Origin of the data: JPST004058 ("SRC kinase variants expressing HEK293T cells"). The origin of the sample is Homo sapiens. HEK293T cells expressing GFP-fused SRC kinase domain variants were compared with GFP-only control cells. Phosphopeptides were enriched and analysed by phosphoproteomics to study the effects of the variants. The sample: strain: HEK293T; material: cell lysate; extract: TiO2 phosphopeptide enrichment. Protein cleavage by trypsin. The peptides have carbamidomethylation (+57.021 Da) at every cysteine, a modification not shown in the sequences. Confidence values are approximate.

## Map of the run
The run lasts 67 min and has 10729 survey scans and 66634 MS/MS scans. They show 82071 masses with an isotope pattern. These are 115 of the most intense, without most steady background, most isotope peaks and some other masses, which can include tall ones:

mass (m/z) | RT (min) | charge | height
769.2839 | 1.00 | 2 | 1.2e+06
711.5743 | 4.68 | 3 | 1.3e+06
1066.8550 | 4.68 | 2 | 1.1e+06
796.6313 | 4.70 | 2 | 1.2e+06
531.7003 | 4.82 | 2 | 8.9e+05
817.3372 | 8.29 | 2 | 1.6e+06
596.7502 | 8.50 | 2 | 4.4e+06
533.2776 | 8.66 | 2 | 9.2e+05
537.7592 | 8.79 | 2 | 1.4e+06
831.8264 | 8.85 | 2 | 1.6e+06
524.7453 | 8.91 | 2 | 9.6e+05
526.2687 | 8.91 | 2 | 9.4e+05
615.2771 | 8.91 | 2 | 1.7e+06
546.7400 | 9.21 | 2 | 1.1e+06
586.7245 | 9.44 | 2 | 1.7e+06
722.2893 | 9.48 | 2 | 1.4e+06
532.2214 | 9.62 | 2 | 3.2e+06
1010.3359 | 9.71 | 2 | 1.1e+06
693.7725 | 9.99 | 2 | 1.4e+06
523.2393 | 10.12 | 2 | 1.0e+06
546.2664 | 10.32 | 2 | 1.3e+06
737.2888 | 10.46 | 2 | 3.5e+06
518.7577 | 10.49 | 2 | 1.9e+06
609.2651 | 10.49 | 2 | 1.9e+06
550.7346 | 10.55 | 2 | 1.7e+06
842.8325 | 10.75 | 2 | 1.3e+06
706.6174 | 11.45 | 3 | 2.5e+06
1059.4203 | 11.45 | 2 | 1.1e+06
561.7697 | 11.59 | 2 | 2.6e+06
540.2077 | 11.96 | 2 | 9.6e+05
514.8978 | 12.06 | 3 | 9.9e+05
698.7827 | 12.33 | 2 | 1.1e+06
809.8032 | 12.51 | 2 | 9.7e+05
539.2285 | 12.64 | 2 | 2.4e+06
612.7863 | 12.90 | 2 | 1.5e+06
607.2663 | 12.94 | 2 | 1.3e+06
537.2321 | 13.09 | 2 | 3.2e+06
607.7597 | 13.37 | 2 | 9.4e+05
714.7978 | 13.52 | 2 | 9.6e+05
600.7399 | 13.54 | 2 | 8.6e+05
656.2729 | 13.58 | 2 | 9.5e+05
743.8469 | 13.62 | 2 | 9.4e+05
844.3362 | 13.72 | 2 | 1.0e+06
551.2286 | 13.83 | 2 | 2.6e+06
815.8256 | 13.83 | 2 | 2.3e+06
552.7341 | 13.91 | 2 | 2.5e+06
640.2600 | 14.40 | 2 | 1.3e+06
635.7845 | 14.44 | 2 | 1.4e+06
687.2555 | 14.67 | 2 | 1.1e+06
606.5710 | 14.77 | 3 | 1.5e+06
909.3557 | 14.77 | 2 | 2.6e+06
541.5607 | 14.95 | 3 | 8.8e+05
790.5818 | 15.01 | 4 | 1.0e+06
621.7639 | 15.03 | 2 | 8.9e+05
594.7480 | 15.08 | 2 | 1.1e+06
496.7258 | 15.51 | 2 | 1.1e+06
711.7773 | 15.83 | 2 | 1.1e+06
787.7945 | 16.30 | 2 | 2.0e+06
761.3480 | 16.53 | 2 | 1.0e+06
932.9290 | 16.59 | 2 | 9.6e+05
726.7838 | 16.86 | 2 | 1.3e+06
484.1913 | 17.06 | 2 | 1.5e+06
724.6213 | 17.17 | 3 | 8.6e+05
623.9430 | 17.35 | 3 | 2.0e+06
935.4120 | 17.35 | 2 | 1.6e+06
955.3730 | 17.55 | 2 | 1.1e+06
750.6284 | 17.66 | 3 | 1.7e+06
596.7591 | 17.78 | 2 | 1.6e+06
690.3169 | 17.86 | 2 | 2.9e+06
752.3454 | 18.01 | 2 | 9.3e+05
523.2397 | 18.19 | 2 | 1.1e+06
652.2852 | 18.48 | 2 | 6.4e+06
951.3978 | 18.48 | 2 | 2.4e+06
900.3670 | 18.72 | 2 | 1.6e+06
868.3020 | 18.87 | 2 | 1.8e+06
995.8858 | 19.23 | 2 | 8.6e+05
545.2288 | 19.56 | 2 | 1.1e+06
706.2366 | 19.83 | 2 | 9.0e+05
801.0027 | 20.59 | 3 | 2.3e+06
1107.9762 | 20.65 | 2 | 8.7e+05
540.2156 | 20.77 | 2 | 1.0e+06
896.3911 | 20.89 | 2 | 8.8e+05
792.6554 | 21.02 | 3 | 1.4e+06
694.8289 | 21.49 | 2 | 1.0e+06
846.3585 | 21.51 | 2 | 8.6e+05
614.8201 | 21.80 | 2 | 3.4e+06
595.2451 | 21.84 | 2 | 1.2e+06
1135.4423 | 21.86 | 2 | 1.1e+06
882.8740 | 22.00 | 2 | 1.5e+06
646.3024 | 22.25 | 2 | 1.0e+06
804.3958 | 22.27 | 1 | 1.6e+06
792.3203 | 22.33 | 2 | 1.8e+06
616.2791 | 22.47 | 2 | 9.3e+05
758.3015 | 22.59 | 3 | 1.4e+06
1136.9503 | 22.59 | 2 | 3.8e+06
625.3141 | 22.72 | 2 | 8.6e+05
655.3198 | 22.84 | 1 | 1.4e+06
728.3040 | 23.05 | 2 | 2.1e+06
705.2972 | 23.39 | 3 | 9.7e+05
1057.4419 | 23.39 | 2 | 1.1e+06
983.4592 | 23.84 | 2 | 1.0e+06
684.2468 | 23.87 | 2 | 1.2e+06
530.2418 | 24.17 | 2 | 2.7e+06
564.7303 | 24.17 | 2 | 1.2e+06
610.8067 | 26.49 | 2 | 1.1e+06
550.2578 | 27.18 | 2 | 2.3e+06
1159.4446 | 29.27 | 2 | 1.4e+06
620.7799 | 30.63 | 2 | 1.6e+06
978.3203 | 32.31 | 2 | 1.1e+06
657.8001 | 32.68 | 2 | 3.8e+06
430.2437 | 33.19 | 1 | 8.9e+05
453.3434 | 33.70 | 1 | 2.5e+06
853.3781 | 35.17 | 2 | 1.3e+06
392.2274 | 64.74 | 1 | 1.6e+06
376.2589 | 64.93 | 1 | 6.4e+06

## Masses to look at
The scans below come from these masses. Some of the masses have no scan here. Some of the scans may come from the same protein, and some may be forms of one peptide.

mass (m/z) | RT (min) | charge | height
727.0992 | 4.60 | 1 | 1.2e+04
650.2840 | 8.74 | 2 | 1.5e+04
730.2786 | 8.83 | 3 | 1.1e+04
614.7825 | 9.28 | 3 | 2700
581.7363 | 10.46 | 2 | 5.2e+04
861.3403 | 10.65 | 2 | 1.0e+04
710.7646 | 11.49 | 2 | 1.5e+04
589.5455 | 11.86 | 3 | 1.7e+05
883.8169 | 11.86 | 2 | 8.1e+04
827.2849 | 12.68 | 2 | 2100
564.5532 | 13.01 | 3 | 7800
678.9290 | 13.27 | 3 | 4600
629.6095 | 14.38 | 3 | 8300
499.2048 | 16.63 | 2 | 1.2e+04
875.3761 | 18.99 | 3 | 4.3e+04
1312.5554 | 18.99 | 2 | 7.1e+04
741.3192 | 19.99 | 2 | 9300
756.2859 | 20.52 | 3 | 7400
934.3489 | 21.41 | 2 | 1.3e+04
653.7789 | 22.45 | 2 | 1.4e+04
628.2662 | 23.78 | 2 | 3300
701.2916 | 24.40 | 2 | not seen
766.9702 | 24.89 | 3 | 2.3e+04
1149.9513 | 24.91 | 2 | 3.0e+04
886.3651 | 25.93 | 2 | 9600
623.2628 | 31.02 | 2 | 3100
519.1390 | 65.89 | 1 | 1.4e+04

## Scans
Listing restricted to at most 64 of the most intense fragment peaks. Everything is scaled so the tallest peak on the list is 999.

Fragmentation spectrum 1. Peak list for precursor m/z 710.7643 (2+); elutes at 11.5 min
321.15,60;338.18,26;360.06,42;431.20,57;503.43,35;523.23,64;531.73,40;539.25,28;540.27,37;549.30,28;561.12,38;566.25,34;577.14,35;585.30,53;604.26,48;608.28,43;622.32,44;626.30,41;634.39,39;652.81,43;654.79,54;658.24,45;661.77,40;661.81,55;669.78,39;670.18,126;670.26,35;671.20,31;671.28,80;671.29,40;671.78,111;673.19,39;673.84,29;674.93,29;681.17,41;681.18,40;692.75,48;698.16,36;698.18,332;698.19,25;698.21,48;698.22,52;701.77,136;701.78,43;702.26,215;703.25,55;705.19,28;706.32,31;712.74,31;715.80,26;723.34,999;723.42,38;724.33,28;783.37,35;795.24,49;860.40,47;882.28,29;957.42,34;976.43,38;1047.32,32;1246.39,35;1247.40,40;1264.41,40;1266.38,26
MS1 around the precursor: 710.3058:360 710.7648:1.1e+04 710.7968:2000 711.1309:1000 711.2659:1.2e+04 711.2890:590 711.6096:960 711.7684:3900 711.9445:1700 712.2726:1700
Match: DY(+79.97)SDHPSGGSYR - 95%
Explained peaks: {"723.34": "y7", "698.18": "b5", "702.26": "precursor-NH3 2+", "701.77": "precursor-H2O 2+", "670.18": "a5", "523.23": "y10-NH3 2+", "321.15": "y2-NH3", "795.24": "b6", "860.40": "y8", "608.28": "y6-H2O", "626.30": "y6", "531.73": "y10 2+", "1247.40": "b11 isotope", "661.77": "precursor-H3PO4 2+", "561.12": "b4", "1246.39": "b11", "957.42": "y9-H2O", "706.32": "y7-NH3", "882.28": "b7", "539.25": "y5", "338.18": "y2"}

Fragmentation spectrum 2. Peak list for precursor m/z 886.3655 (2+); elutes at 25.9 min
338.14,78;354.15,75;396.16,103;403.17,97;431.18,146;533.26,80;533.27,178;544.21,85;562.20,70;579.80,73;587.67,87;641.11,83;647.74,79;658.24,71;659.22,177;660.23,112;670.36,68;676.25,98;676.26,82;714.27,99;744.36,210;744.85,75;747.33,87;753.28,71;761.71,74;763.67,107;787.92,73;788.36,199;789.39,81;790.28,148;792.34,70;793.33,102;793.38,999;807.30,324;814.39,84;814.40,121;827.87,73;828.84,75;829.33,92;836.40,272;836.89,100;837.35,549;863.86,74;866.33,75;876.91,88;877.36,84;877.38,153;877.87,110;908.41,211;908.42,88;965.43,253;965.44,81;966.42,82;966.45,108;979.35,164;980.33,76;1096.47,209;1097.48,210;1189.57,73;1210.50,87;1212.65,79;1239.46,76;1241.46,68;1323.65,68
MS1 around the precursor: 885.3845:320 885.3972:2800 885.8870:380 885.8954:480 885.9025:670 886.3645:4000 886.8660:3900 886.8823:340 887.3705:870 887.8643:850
Match: MGGGGAMNMGDPYGSGGQK - 90%
Explained peaks: {"793.38": "y8", "807.30": "b9", "965.43": "y10", "908.41": "y9", "1096.47": "y11", "533.27": "y6", "659.22": "b8-NH3", "979.35": "b11", "790.28": "b9-NH3", "431.18": "b6", "877.87": "precursor-NH3 2+", "1210.50": "y12", "544.21": "b7-H2O", "877.36": "precursor-H2O 2+", "676.26": "b8", "1239.46": "b13", "658.24": "b8-H2O", "792.34": "y17 2+", "562.20": "b7"}

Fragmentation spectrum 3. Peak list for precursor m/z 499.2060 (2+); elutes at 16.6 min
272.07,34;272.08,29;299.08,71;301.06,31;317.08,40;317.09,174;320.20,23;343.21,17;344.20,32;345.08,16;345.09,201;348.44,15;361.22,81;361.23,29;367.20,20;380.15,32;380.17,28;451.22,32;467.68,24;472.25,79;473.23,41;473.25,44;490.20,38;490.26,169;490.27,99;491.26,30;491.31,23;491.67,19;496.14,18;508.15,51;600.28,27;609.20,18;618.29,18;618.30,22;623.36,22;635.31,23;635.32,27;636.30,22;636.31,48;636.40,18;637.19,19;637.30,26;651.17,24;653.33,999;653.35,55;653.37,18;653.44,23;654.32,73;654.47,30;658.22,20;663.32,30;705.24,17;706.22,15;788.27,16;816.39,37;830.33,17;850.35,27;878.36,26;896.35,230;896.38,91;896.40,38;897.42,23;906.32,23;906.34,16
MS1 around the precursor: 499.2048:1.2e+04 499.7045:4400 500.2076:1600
Match: TY(+79.97)YESVR - 99%
Explained peaks: {"653.33": "y5", "896.35": "y6", "345.09": "b2", "317.09": "a2", "490.26": "y4", "361.22": "y3", "472.25": "y4-H2O", "508.15": "b3", "473.23": "y4-NH3", "490.20": "precursor-H2O 2+", "344.20": "y3-NH3", "380.15": "int. YES", "635.32": "y5-H2O", "878.36": "y6-H2O", "636.30": "y5-NH3", "637.19": "b4", "609.20": "a4", "343.21": "y3-H2O", "706.22": "b5-H2O"}

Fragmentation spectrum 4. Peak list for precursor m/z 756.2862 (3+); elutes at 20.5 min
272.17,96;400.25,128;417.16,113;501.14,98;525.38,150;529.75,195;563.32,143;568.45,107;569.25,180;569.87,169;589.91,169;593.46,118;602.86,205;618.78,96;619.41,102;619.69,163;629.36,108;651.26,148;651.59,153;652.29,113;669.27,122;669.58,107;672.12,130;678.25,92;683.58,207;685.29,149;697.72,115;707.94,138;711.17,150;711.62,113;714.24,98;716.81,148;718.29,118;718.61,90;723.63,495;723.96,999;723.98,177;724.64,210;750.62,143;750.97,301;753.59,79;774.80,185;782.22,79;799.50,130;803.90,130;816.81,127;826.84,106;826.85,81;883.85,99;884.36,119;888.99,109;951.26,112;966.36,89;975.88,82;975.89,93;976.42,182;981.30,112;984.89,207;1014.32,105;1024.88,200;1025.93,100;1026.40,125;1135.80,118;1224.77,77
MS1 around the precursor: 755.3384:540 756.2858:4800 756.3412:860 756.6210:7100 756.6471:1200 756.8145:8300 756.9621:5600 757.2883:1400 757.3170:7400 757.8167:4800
Match: SSESSCGVDGDY(+79.97)EDAELNPR - 50% / other - 50%
Explained peaks: {"723.96": "precursor-H3PO4 3+ isotope", "723.63": "precursor-H3PO4 3+", "651.26": "y10 2+", "750.62": "precursor-NH3 3+", "272.17": "y2", "966.36": "b10"}

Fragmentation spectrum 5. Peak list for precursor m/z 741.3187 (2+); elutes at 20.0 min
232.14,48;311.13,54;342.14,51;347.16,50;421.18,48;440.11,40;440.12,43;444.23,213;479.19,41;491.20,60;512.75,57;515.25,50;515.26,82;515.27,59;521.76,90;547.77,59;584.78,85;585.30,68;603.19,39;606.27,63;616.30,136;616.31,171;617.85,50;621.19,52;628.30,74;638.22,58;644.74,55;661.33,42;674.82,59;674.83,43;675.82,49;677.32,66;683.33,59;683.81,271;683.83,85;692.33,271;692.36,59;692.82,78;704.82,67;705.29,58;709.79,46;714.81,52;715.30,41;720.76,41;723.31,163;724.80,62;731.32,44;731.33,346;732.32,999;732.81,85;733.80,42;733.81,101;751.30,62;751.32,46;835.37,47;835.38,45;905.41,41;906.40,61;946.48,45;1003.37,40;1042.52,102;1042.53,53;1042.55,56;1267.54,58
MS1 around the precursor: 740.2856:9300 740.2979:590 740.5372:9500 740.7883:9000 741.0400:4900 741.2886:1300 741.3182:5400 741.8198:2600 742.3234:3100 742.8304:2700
Match: AKS(+79.97)VGEAEDGPEGR - 60% / other - 40%
Explained peaks: {"732.32": "precursor-H2O 2+", "692.33": "precursor-H3PO4 2+", "723.31": "b7", "732.81": "precursor-NH3 2+", "515.26": "y5", "705.29": "b7-H2O", "232.14": "y2"}

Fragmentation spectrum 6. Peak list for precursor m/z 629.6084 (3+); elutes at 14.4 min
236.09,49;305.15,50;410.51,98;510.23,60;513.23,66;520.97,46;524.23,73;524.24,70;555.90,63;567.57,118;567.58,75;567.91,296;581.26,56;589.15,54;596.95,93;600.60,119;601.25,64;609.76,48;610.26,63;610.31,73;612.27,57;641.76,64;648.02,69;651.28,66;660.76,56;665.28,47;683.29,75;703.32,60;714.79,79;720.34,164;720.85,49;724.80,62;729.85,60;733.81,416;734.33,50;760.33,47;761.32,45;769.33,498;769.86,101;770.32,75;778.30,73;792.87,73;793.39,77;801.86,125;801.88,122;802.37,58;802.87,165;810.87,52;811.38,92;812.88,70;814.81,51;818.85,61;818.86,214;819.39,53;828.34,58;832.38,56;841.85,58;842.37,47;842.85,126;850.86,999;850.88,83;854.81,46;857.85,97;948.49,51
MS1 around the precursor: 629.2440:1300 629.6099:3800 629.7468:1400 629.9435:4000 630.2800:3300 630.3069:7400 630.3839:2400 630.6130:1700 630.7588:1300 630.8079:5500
Match: SVYATM(+15.99)GDHENRS(+79.97)PVK - 99%
Explained peaks: {"850.86": "y14 2+", "769.33": "y13 2+", "733.81": "y12 2+", "818.86": "y14-CH4SO 2+", "720.34": "y13-H3PO4 2+", "801.88": "y14-H3PO4 2+", "600.60": "y15 3+", "567.57": "y14 3+", "596.95": "precursor-H3PO4 3+", "683.29": "y11 2+", "651.28": "b6-H2O", "601.25": "y10-NH3 2+", "610.26": "y10 2+ isotope", "510.23": "y4", "841.85": "y14-H2O 2+", "581.26": "y9 2+", "948.49": "y8-H3PO4", "609.76": "y10 2+", "760.33": "y13-H2O 2+"}

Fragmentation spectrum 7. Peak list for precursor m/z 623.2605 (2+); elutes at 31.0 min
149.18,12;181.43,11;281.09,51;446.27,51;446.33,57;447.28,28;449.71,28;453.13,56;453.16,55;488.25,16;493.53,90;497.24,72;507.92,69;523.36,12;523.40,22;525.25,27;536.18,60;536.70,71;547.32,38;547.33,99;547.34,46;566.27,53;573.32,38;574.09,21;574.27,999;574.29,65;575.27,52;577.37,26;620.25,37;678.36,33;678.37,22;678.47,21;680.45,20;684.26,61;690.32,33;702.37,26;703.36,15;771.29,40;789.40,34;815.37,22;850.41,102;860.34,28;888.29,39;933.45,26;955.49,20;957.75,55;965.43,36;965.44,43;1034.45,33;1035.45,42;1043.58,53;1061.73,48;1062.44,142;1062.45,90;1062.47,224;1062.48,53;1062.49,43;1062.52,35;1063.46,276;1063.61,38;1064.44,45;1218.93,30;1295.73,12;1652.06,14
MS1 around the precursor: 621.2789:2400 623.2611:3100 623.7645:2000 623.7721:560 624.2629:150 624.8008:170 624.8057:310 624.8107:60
Match: LS(+79.97)DGDMTSALR - 99%
Explained peaks: {"574.27": "precursor-H3PO4 2+", "850.41": "y8", "453.13": "b4", "281.09": "b2", "446.27": "y4", "1035.45": "y10-H3PO4 isotope", "547.32": "y5", "965.43": "y9", "1034.45": "y10-H3PO4", "678.36": "y6", "860.34": "b9-H3PO4"}

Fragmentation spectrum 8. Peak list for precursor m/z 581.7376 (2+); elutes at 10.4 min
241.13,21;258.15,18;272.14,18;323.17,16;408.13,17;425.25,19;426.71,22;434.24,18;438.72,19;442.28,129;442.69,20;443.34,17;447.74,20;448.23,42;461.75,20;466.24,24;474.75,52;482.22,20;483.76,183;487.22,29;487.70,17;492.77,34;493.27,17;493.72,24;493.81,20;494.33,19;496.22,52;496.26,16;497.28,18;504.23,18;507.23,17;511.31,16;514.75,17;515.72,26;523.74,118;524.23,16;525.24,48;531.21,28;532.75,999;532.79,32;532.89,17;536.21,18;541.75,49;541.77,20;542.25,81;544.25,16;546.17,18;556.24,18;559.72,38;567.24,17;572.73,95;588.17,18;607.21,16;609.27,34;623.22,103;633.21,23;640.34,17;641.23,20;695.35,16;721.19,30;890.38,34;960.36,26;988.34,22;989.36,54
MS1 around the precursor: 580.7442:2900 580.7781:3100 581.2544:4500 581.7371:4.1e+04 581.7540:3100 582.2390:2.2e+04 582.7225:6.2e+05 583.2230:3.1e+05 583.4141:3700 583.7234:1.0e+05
Match: TRS(+79.97)ES(+79.97)PAVR - 99%
Explained peaks: {"532.75": "precursor-H3PO4 2+", "442.28": "y4", "623.22": "b5-H3PO4", "572.73": "precursor-H2O 2+", "609.27": "y5", "890.38": "b8-H3PO4", "721.19": "b5", "531.21": "y8 2+", "960.36": "a8", "988.34": "b8", "241.13": "b2-NH3", "482.22": "y8-H3PO4 2+", "425.25": "y4-NH3", "258.15": "b2", "408.13": "b3-NH3", "640.34": "y6-H3PO4"}

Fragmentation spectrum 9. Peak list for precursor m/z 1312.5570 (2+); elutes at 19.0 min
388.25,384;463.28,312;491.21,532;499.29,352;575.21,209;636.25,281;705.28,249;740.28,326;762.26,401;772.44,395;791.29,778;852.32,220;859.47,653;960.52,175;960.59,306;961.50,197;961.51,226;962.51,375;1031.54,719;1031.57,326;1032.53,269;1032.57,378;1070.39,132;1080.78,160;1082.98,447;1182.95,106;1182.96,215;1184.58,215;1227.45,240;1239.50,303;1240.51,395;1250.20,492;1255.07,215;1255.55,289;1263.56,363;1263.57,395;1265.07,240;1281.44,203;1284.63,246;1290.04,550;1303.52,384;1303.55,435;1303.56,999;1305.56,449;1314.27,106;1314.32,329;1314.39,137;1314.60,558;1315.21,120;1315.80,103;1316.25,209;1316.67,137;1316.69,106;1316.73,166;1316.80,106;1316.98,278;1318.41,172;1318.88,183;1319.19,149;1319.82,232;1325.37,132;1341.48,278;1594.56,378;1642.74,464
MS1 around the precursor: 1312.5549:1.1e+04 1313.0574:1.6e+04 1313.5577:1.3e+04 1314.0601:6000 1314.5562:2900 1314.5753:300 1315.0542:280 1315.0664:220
Match: MAEESSSSSSSSS(+79.97)PTAATSQQQQLK - 60% / MAEESSSSSSSS(+79.97)SPTAATSQQQQLK - 10% / MAEESSSSSSSSSPT(+79.97)AATSQQQQLK - 5% / other - 25%
Explained peaks, assuming the first: {"791.29": "b8-H2O", "1031.54": "y9", "859.47": "y7", "1303.55": "precursor-H2O 2+", "772.44": "y6", "1263.57": "precursor-H3PO4 2+", "388.25": "y3", "499.29": "y4-NH3", "960.52": "y8", "1070.39": "b11"}

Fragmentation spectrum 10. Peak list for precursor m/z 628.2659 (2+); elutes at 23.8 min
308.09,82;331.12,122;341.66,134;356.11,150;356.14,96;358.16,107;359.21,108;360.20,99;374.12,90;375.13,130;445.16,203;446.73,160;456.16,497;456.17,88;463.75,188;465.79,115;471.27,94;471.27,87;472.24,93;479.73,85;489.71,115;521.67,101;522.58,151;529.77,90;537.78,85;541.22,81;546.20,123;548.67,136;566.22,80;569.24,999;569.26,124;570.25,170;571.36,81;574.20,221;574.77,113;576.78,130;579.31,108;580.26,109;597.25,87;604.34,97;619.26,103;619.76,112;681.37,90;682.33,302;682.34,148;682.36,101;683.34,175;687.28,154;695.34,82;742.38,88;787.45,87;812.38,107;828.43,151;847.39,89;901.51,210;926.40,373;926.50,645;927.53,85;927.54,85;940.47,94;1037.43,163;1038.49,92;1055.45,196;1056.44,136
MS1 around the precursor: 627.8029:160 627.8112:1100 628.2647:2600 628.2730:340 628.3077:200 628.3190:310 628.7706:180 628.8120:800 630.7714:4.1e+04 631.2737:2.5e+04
Match: AEEDEILNRS(+79.97) - 99%
Explained peaks: {"569.24": "y4", "456.16": "y3", "926.40": "y7", "682.33": "y5", "574.20": "b5", "445.16": "b4", "1055.45": "y8", "1037.43": "y8-H2O", "687.28": "b6", "828.43": "y7-H3PO4", "356.11": "int. EED-H2O", "341.66": "y5 2+", "546.20": "a5", "619.26": "precursor-H2O 2+", "471.27": "y4-H3PO4", "374.12": "int. EED"}

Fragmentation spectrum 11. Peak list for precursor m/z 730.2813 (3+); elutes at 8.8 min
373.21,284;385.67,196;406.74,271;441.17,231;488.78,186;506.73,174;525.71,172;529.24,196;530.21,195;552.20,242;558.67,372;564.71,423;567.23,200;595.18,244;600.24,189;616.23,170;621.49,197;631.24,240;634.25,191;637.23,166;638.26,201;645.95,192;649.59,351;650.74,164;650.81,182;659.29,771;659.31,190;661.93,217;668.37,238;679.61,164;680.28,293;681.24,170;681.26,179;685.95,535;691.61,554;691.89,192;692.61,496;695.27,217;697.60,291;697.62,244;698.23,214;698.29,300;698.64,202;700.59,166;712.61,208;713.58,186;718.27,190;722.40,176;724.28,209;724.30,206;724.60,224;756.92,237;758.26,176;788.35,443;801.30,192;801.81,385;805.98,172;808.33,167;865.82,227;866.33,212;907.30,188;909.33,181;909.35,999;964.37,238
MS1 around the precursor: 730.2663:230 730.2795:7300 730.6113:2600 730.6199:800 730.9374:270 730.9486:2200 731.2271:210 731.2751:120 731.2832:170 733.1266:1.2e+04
Match: ENQSEGKGSDS(+79.97)DSEGDNPEK - 55% / ENQSEGKGSDSDS(+79.97)EGDNPEK - 15% / ENQSEGKGS(+79.97)DSDSEGDNPEK - 15%
Explained peaks, assuming the first: {"659.29": "y6", "373.21": "y3", "631.24": "y12-H3PO4 2+", "964.37": "y18-H2O 2+", "441.17": "b4-H2O", "865.82": "y16 2+", "724.60": "precursor-NH3 3+", "724.28": "precursor-H2O 3+", "385.67": "y7-H2O 2+", "530.21": "y10-H3PO4 2+", "801.30": "y15 2+", "909.33": "y17 2+"}

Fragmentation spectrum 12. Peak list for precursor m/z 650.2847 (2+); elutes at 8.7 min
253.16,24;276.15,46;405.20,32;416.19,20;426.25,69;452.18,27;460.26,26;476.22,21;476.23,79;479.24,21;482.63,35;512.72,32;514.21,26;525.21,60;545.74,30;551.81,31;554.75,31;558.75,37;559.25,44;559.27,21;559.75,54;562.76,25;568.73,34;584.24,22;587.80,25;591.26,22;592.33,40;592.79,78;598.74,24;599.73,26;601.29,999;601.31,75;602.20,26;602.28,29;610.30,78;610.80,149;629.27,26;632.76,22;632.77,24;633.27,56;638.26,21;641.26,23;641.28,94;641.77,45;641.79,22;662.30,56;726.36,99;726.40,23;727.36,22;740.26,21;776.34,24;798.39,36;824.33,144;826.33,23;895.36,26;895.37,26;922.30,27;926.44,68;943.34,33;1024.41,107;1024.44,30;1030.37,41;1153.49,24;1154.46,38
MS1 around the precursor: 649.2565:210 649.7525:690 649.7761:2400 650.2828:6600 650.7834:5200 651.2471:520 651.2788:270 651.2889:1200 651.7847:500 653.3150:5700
Match: LRSS(+79.97)NADAEEK - 75% / LRS(+79.97)SNADAEEK - 25%
Explained peaks, assuming the first: {"601.29": "precursor-H3PO4 2+", "824.33": "b7", "1024.41": "b9", "726.36": "b7-H3PO4", "641.28": "precursor-H2O 2+", "476.23": "y4", "426.25": "b4-H3PO4", "926.44": "b9-H3PO4", "662.30": "y6", "276.15": "y2", "641.77": "precursor-NH3 2+", "1030.37": "y9", "943.34": "y8", "512.72": "b9 2+", "405.20": "y3", "895.37": "b8", "253.16": "b2-NH3", "776.34": "y7", "591.26": "y5", "638.26": "b5"}

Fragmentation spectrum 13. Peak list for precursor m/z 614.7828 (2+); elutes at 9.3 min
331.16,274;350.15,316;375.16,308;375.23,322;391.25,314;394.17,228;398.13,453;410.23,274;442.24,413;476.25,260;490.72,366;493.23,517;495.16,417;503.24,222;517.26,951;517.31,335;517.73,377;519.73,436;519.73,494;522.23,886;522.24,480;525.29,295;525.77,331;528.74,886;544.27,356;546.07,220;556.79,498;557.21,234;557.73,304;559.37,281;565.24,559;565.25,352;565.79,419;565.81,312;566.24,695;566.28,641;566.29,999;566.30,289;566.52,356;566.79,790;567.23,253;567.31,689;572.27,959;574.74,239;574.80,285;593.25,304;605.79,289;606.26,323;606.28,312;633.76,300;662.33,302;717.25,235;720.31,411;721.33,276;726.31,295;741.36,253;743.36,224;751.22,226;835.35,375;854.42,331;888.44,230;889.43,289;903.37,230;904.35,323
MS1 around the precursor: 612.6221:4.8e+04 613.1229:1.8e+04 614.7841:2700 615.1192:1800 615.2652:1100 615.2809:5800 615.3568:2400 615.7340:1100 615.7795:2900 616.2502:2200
Match: TASDKS(+79.97)PSTVR - 85% / TASDKSPS(+79.97)TVR - 10%
Explained peaks, assuming the first: {"572.27": "b6-H3PO4", "528.74": "y9 2+", "519.73": "y9-H2O 2+", "565.79": "precursor-H3PO4 2+", "375.23": "y3", "726.31": "y6", "503.24": "b5"}

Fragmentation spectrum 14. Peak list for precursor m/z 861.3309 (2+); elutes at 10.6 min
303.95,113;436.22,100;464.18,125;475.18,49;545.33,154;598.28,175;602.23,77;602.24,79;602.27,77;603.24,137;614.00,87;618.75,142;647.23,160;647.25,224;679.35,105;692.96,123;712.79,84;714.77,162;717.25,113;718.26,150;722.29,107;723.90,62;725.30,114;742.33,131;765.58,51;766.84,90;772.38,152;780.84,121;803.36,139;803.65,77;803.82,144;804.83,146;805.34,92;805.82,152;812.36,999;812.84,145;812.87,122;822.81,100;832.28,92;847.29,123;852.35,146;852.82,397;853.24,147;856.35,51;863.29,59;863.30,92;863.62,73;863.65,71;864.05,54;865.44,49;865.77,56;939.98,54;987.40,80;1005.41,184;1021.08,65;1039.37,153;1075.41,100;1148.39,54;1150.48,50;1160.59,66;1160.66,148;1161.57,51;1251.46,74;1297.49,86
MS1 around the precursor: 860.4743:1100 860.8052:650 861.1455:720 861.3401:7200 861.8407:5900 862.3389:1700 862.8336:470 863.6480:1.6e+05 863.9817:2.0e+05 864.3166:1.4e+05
Match: DYGHSSSRDDY(+79.97)PSR - 85% / other - 15%
Explained peaks: {"812.36": "precursor-H3PO4 2+", "852.82": "precursor-NH3 2+", "1005.41": "b9", "647.23": "b6", "803.82": "y13 2+", "717.25": "y5", "722.29": "y12 2+", "1075.41": "y8", "832.28": "y6", "987.40": "b9-H2O", "602.23": "y4"}

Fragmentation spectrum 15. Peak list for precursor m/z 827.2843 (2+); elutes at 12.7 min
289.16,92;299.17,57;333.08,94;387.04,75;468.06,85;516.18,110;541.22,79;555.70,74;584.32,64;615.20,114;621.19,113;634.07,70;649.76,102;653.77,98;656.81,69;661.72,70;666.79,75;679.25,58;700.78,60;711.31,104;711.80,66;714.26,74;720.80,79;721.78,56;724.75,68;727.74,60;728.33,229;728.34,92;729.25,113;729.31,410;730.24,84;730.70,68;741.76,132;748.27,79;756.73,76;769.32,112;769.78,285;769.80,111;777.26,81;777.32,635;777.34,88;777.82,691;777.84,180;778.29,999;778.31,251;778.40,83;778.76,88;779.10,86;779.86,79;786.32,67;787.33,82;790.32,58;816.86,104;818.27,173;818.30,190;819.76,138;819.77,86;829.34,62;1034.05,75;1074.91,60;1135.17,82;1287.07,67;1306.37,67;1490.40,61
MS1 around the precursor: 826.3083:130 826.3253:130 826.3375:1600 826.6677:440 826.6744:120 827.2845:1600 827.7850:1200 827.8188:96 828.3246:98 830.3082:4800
Match: DGYGGSRDS(+79.97)YSSS(+79.97)R - 15% / DGYGGSRDS(+79.97)YSS(+79.97)SR - 10% / DGYGGSRDS(+79.97)Y(+79.97)SSSR - 10% / DGYGGSRDS(+79.97)YS(+79.97)SSR - 10% / other - 55%
Explained peaks, assuming the first: {"778.29": "precursor-H3PO4 2+", "769.78": "y13 2+", "818.27": "precursor-H2O 2+", "516.18": "y4", "748.27": "y6-H3PO4", "679.25": "y5", "790.32": "b8-H2O"}

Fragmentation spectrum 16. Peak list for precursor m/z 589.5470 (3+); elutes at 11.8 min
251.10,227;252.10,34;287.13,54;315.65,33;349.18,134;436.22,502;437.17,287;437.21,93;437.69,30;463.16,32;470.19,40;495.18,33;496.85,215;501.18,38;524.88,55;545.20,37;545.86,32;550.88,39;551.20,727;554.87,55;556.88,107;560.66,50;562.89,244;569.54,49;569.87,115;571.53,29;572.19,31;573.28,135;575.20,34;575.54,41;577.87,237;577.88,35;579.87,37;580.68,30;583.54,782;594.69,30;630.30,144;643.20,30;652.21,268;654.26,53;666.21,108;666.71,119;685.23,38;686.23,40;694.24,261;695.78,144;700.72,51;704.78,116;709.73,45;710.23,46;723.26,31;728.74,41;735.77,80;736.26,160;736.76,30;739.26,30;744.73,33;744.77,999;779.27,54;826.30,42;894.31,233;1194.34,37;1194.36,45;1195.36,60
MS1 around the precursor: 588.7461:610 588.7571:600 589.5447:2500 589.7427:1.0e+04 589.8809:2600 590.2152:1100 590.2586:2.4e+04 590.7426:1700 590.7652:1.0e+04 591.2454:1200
Match: DYTY(+79.97)RDY(+79.97)GHSSSR - 85% / DY(+79.97)TYRDY(+79.97)GHSSSR - 5%
Explained peaks, assuming the first: {"744.77": "y11 2+", "583.54": "precursor-H2O 3+", "551.20": "y12 3+", "436.22": "y4", "437.17": "y7 2+", "694.24": "y10 2+", "894.31": "b6", "251.10": "a2", "496.85": "y11 3+", "736.26": "y11-NH3 2+", "630.30": "y6", "573.28": "y5", "349.18": "y3", "666.71": "b9 2+ isotope", "666.21": "b9 2+", "556.88": "precursor-H3PO4 3+", "735.77": "y11-H2O 2+", "1195.36": "b8 isotope", "779.27": "b5", "700.72": "b10-H2O 2+", "560.66": "b7-NH3 2+", "710.23": "b10 2+ isotope", "1194.36": "b8", "709.73": "b10 2+", "826.30": "y12 2+", "685.23": "y10-H2O 2+", "315.65": "y6 2+", "744.73": "b11-NH3 2+", "572.19": "int. RDY(+79.97)G"}

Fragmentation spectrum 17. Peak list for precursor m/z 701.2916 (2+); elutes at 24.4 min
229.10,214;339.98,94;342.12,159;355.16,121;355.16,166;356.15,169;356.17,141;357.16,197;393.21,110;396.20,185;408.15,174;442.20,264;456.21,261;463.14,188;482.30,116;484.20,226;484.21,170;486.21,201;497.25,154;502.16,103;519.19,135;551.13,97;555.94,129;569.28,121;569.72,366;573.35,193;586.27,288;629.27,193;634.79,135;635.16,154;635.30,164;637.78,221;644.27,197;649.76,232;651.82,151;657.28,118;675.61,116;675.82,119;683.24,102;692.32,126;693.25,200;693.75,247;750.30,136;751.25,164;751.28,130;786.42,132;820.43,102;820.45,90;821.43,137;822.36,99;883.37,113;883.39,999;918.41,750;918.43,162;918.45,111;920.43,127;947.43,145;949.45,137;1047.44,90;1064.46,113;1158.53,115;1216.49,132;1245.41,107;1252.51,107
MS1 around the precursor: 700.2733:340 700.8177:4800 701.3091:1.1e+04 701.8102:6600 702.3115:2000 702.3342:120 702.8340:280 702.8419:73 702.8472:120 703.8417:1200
Match: NASDMPETITS(+79.97)R - 40% / NASDMPETIT(+79.97)SR - 10% / NASDMPET(+79.97)ITSR - 10% / other - 40%
Explained peaks, assuming the first: {"883.39": "y7", "442.20": "y7 2+", "644.27": "y11 2+", "342.12": "y2", "519.19": "b5", "1216.49": "y10", "393.21": "y7-H3PO4 2+", "502.16": "b5-NH3"}

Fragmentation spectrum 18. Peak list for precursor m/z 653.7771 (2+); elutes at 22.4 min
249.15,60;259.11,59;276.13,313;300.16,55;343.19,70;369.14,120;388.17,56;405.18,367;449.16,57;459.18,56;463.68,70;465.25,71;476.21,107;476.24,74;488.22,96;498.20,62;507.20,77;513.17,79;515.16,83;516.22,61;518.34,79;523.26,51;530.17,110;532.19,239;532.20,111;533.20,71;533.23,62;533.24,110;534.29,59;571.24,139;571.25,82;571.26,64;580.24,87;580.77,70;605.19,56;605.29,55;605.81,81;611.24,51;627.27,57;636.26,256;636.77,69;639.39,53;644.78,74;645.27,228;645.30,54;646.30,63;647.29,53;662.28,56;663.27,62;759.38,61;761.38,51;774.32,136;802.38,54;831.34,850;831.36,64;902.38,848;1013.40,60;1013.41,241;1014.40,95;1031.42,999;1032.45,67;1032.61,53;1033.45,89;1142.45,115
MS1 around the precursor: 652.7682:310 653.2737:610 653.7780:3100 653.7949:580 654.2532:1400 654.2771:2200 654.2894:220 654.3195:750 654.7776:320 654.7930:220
Match: FQEAGELY(+79.97)NR - 99%
Explained peaks: {"1031.42": "y8", "831.34": "y6", "902.38": "y7", "405.18": "b3", "276.13": "b2", "1013.41": "y8-H2O", "532.19": "y3", "645.27": "y4", "571.24": "y9-H2O 2+", "774.32": "y5", "1142.45": "y9-NH3", "476.21": "b4", "1014.40": "y8-NH3", "580.24": "y9 2+", "515.16": "y3-NH3", "507.20": "y8-H2O 2+", "644.78": "precursor-H2O 2+", "533.23": "b5", "516.22": "y8 2+", "259.11": "b2-NH3", "627.27": "y4-H2O", "459.18": "b4-NH3", "662.28": "b6", "300.16": "int. GEL"}

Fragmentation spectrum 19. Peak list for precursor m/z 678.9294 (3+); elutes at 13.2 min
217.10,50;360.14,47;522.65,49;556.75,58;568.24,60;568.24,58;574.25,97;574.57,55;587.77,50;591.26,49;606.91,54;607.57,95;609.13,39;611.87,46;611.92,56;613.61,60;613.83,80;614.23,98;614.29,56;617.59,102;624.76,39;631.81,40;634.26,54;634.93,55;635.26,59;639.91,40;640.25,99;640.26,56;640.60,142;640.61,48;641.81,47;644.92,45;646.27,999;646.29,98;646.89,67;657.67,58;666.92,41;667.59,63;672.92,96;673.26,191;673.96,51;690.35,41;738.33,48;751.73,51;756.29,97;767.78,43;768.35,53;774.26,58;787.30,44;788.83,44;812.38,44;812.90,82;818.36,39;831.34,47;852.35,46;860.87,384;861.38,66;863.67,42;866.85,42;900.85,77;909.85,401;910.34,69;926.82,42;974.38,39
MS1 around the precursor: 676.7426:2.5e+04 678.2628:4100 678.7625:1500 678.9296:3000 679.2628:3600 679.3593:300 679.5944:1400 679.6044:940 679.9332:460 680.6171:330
Match: SESGTDLREHS(+79.97)PS(+79.97)ESEK - 50% / SESGTDLREHS(+79.97)PSES(+79.97)EK - 40%
Explained peaks, assuming the first: {"646.27": "precursor-H3PO4 3+", "909.85": "y15 2+", "860.87": "y15-H3PO4 2+", "673.26": "precursor-NH3 3+", "640.25": "b11 2+", "756.29": "y6", "672.92": "precursor-H2O 3+", "900.85": "y15-H2O 2+", "556.75": "b10 2+", "591.26": "b11-H3PO4 2+", "787.30": "y12 2+", "788.83": "y13-H3PO4 2+", "974.38": "y16 2+"}

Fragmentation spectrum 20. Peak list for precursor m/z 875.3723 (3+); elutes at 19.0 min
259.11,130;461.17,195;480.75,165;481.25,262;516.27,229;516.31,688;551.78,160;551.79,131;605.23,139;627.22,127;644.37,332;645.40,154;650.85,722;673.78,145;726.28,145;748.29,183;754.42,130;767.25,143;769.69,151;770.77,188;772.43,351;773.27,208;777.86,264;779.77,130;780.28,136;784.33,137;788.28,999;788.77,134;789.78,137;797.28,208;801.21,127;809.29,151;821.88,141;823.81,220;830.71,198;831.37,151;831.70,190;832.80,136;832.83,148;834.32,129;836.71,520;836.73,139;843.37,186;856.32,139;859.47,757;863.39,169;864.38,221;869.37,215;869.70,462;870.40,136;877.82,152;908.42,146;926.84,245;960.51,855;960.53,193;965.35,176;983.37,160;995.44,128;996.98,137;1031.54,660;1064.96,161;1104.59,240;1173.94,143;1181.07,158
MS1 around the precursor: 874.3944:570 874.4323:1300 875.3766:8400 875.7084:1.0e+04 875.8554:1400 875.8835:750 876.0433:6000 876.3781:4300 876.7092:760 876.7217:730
Match: MAEESSSSSSSSS(+79.97)PTAATSQQQQLK - 65% / MAEESSSSSSSS(+79.97)SPTAATSQQQQLK - 20% / other - 15%
Explained peaks, assuming the first: {"960.51": "y8", "859.47": "y7", "650.85": "y12 2+", "516.31": "y4", "1031.54": "y9", "869.70": "precursor-NH3 3+", "772.43": "y6", "644.37": "y5", "777.86": "y14 2+", "516.27": "y9 2+", "869.37": "precursor-H2O 3+", "461.17": "b4", "831.70": "y24 3+", "965.35": "b10-H2O", "480.75": "y8 2+", "983.37": "b10", "809.29": "b8", "908.42": "y17 2+", "551.79": "y10 2+", "995.44": "y19 2+"}

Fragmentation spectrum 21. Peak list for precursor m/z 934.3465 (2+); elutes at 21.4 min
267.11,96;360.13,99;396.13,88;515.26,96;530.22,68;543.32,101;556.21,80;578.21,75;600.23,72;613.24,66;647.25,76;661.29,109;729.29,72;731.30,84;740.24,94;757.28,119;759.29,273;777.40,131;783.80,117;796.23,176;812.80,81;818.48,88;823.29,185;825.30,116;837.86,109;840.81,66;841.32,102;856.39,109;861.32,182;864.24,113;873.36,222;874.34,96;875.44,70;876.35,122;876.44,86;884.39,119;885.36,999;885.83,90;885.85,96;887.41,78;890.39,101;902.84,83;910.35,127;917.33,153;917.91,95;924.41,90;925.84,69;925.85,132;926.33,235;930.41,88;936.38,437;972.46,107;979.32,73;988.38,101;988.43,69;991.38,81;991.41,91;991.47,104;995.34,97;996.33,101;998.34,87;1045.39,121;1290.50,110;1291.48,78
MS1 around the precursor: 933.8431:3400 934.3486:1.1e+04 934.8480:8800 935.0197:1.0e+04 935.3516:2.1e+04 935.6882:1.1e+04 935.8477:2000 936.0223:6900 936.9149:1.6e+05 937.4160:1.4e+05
Match: MGGGGAM(+15.99)NMGDPYGS(+79.97)GGQK - 75% / MGGGGAMNM(+15.99)GDPYGS(+79.97)GGQK - 5% / other - 20%
Explained peaks, assuming the first: {"885.36": "precursor-H3PO4 2+", "759.29": "b9-CH4SO", "873.36": "y8", "823.29": "b9", "1045.39": "y10", "1290.50": "y12", "890.39": "y9-H3PO4", "988.38": "y9", "360.13": "b5", "995.34": "b11", "515.26": "y6-H3PO4", "556.21": "y5", "578.21": "b7", "925.84": "precursor-NH3 2+", "613.24": "y6"}

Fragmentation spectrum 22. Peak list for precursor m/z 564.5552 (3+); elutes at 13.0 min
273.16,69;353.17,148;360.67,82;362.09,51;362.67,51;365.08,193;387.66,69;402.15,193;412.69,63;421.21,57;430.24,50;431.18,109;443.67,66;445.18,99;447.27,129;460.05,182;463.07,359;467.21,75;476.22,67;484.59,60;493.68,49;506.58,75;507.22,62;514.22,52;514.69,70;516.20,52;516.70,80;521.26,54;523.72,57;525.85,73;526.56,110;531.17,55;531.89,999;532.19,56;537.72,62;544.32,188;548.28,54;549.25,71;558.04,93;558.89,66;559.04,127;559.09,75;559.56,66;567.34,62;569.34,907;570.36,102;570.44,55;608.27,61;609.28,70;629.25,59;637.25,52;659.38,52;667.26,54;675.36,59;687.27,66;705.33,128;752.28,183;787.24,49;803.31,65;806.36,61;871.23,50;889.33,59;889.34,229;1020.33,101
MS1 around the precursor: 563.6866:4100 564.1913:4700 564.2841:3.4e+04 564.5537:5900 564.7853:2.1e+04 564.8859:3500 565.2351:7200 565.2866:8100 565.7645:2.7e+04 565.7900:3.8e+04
Match: DRDYSDHPSGGS(+79.97)YR - 55% / DRDYSDHPS(+79.97)GGSYR - 30%
Explained peaks, assuming the first: {"531.89": "precursor-H3PO4 3+", "889.34": "b7", "402.15": "y7 2+", "752.28": "b6", "353.17": "y7-H3PO4 2+", "705.33": "y7-H3PO4", "445.18": "b7 2+", "803.31": "y7", "608.27": "y6-H3PO4", "637.25": "b5"}

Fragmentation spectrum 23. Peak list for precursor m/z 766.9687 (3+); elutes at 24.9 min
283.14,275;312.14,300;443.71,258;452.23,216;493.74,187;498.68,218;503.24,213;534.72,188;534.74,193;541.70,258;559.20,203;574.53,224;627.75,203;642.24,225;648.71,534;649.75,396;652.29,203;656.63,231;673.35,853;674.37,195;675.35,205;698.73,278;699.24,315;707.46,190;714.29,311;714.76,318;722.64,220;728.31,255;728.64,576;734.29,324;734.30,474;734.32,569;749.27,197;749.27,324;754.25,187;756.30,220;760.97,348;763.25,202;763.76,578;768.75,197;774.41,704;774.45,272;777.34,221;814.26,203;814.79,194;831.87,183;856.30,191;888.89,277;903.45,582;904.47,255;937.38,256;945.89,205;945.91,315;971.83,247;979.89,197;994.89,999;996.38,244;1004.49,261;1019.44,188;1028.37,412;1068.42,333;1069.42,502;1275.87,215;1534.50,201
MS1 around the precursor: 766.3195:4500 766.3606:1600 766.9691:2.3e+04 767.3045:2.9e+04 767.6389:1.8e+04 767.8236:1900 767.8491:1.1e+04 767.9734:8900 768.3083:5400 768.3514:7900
Match: YFDNKDDDS(+79.97)DTETSNDLPK - 99%
Explained peaks: {"994.89": "y17 2+", "673.35": "y6", "774.41": "y7", "903.45": "y8", "734.32": "precursor-H3PO4 3+", "1028.37": "b17 2+", "649.75": "b11-H3PO4 2+", "760.97": "precursor-H2O 3+", "1068.42": "y18 2+", "699.24": "b11 2+ isotope", "698.73": "b11 2+", "283.14": "a2", "1004.49": "y9", "541.70": "b9-H3PO4 2+", "937.38": "y16 2+", "971.83": "b16 2+", "498.68": "b8-NH3 2+", "452.23": "y8 2+", "945.89": "y17-H3PO4 2+", "652.29": "y12-H3PO4 2+", "763.25": "b12 2+", "1019.44": "y18-H3PO4 2+", "493.74": "y9-H2O 2+", "754.25": "b12-H2O 2+"}

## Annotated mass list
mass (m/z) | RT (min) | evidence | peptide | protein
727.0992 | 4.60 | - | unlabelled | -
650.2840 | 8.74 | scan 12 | LRSS(+79.97)NADAEEK (site uncertain) | PQBP1
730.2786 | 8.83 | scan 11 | ENQSEGKGSDS(+79.97)DSEGDNPEK (site uncertain) | VPS4A
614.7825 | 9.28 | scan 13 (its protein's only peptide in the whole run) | TASDKS(+79.97)PSTVR (site uncertain) | FBF1 (rests on one peptide)
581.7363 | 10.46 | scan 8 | TRS(+79.97)ES(+79.97)PAVR | DNMT3B
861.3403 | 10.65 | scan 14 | DYGHSSSRDDY(+79.97)PSR | RBMX (or a close relative)
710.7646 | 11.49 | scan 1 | DY(+79.97)SDHPSGGSYR | RBMX (or a close relative)
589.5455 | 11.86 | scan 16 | DYTY(+79.97)RDY(+79.97)GHSSSR (site uncertain) | RBMX (or a close relative)
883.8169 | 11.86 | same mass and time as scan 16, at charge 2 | DYTY(+79.97)RDY(+79.97)GHSSSR (site uncertain) | RBMX (or a close relative)
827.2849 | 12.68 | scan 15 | DGYGGSRDS(+79.97)YSSS(+79.97)R (only a guess) | RBMX (or a close relative), if the peptide is right
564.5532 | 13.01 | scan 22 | DRDYSDHPSGGS(+79.97)YR (site uncertain) | RBMX (or a close relative)
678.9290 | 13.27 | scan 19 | SESGTDLREHS(+79.97)PS(+79.97)ESEK (site uncertain) | NFX1
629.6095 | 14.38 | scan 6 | SVYATM(+15.99)GDHENRS(+79.97)PVK | SPEN
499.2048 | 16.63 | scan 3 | TY(+79.97)YESVR | SPEN
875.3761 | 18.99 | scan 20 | MAEESSSSSSSSS(+79.97)PTAATSQQQQLK (site uncertain) | CUL4B
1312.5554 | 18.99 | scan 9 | MAEESSSSSSSSS(+79.97)PTAATSQQQQLK (uncertain) | CUL4B, if the peptide is right
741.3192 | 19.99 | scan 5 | AKS(+79.97)VGEAEDGPEGR (uncertain) | RPGR, if the peptide is right
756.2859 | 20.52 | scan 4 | SSESSCGVDGDY(+79.97)EDAELNPR (only a guess) | BCR, if the peptide is right
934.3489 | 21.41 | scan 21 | MGGGGAM(+15.99)NMGDPYGS(+79.97)GGQK (uncertain) | SFPQ, if the peptide is right
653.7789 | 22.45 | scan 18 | FQEAGELY(+79.97)NR | PDCD11
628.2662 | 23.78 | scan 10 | AEEDEILNRS(+79.97) | CANX
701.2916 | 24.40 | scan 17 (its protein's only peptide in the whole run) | NASDMPETITS(+79.97)R (only a guess) | HM13, if the peptide is right (rests on one peptide)
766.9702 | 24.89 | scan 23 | YFDNKDDDS(+79.97)DTETSNDLPK | ZNF639
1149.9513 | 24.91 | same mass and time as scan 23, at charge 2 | YFDNKDDDS(+79.97)DTETSNDLPK | ZNF639
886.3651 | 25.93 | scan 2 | MGGGGAMNMGDPYGSGGQK | SFPQ
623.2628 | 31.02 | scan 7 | LS(+79.97)DGDMTSALR | ATRIP
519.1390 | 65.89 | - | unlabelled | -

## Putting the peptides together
- Scans 1, 14, 16 and 22: 4 peptides of RNA-binding motif protein, X chromosome (RBMX, P38159). These scans cover residues 240-258 and 269-282 of its 391 residues. Each could also come from a close relative. Scan 15 may belong here too.
- Scans 3 and 6: 2 peptides of Msx2-interacting protein (SPEN, Q96T58). These scans cover residues 631-637 and 1906-1921 of its 3664 residues.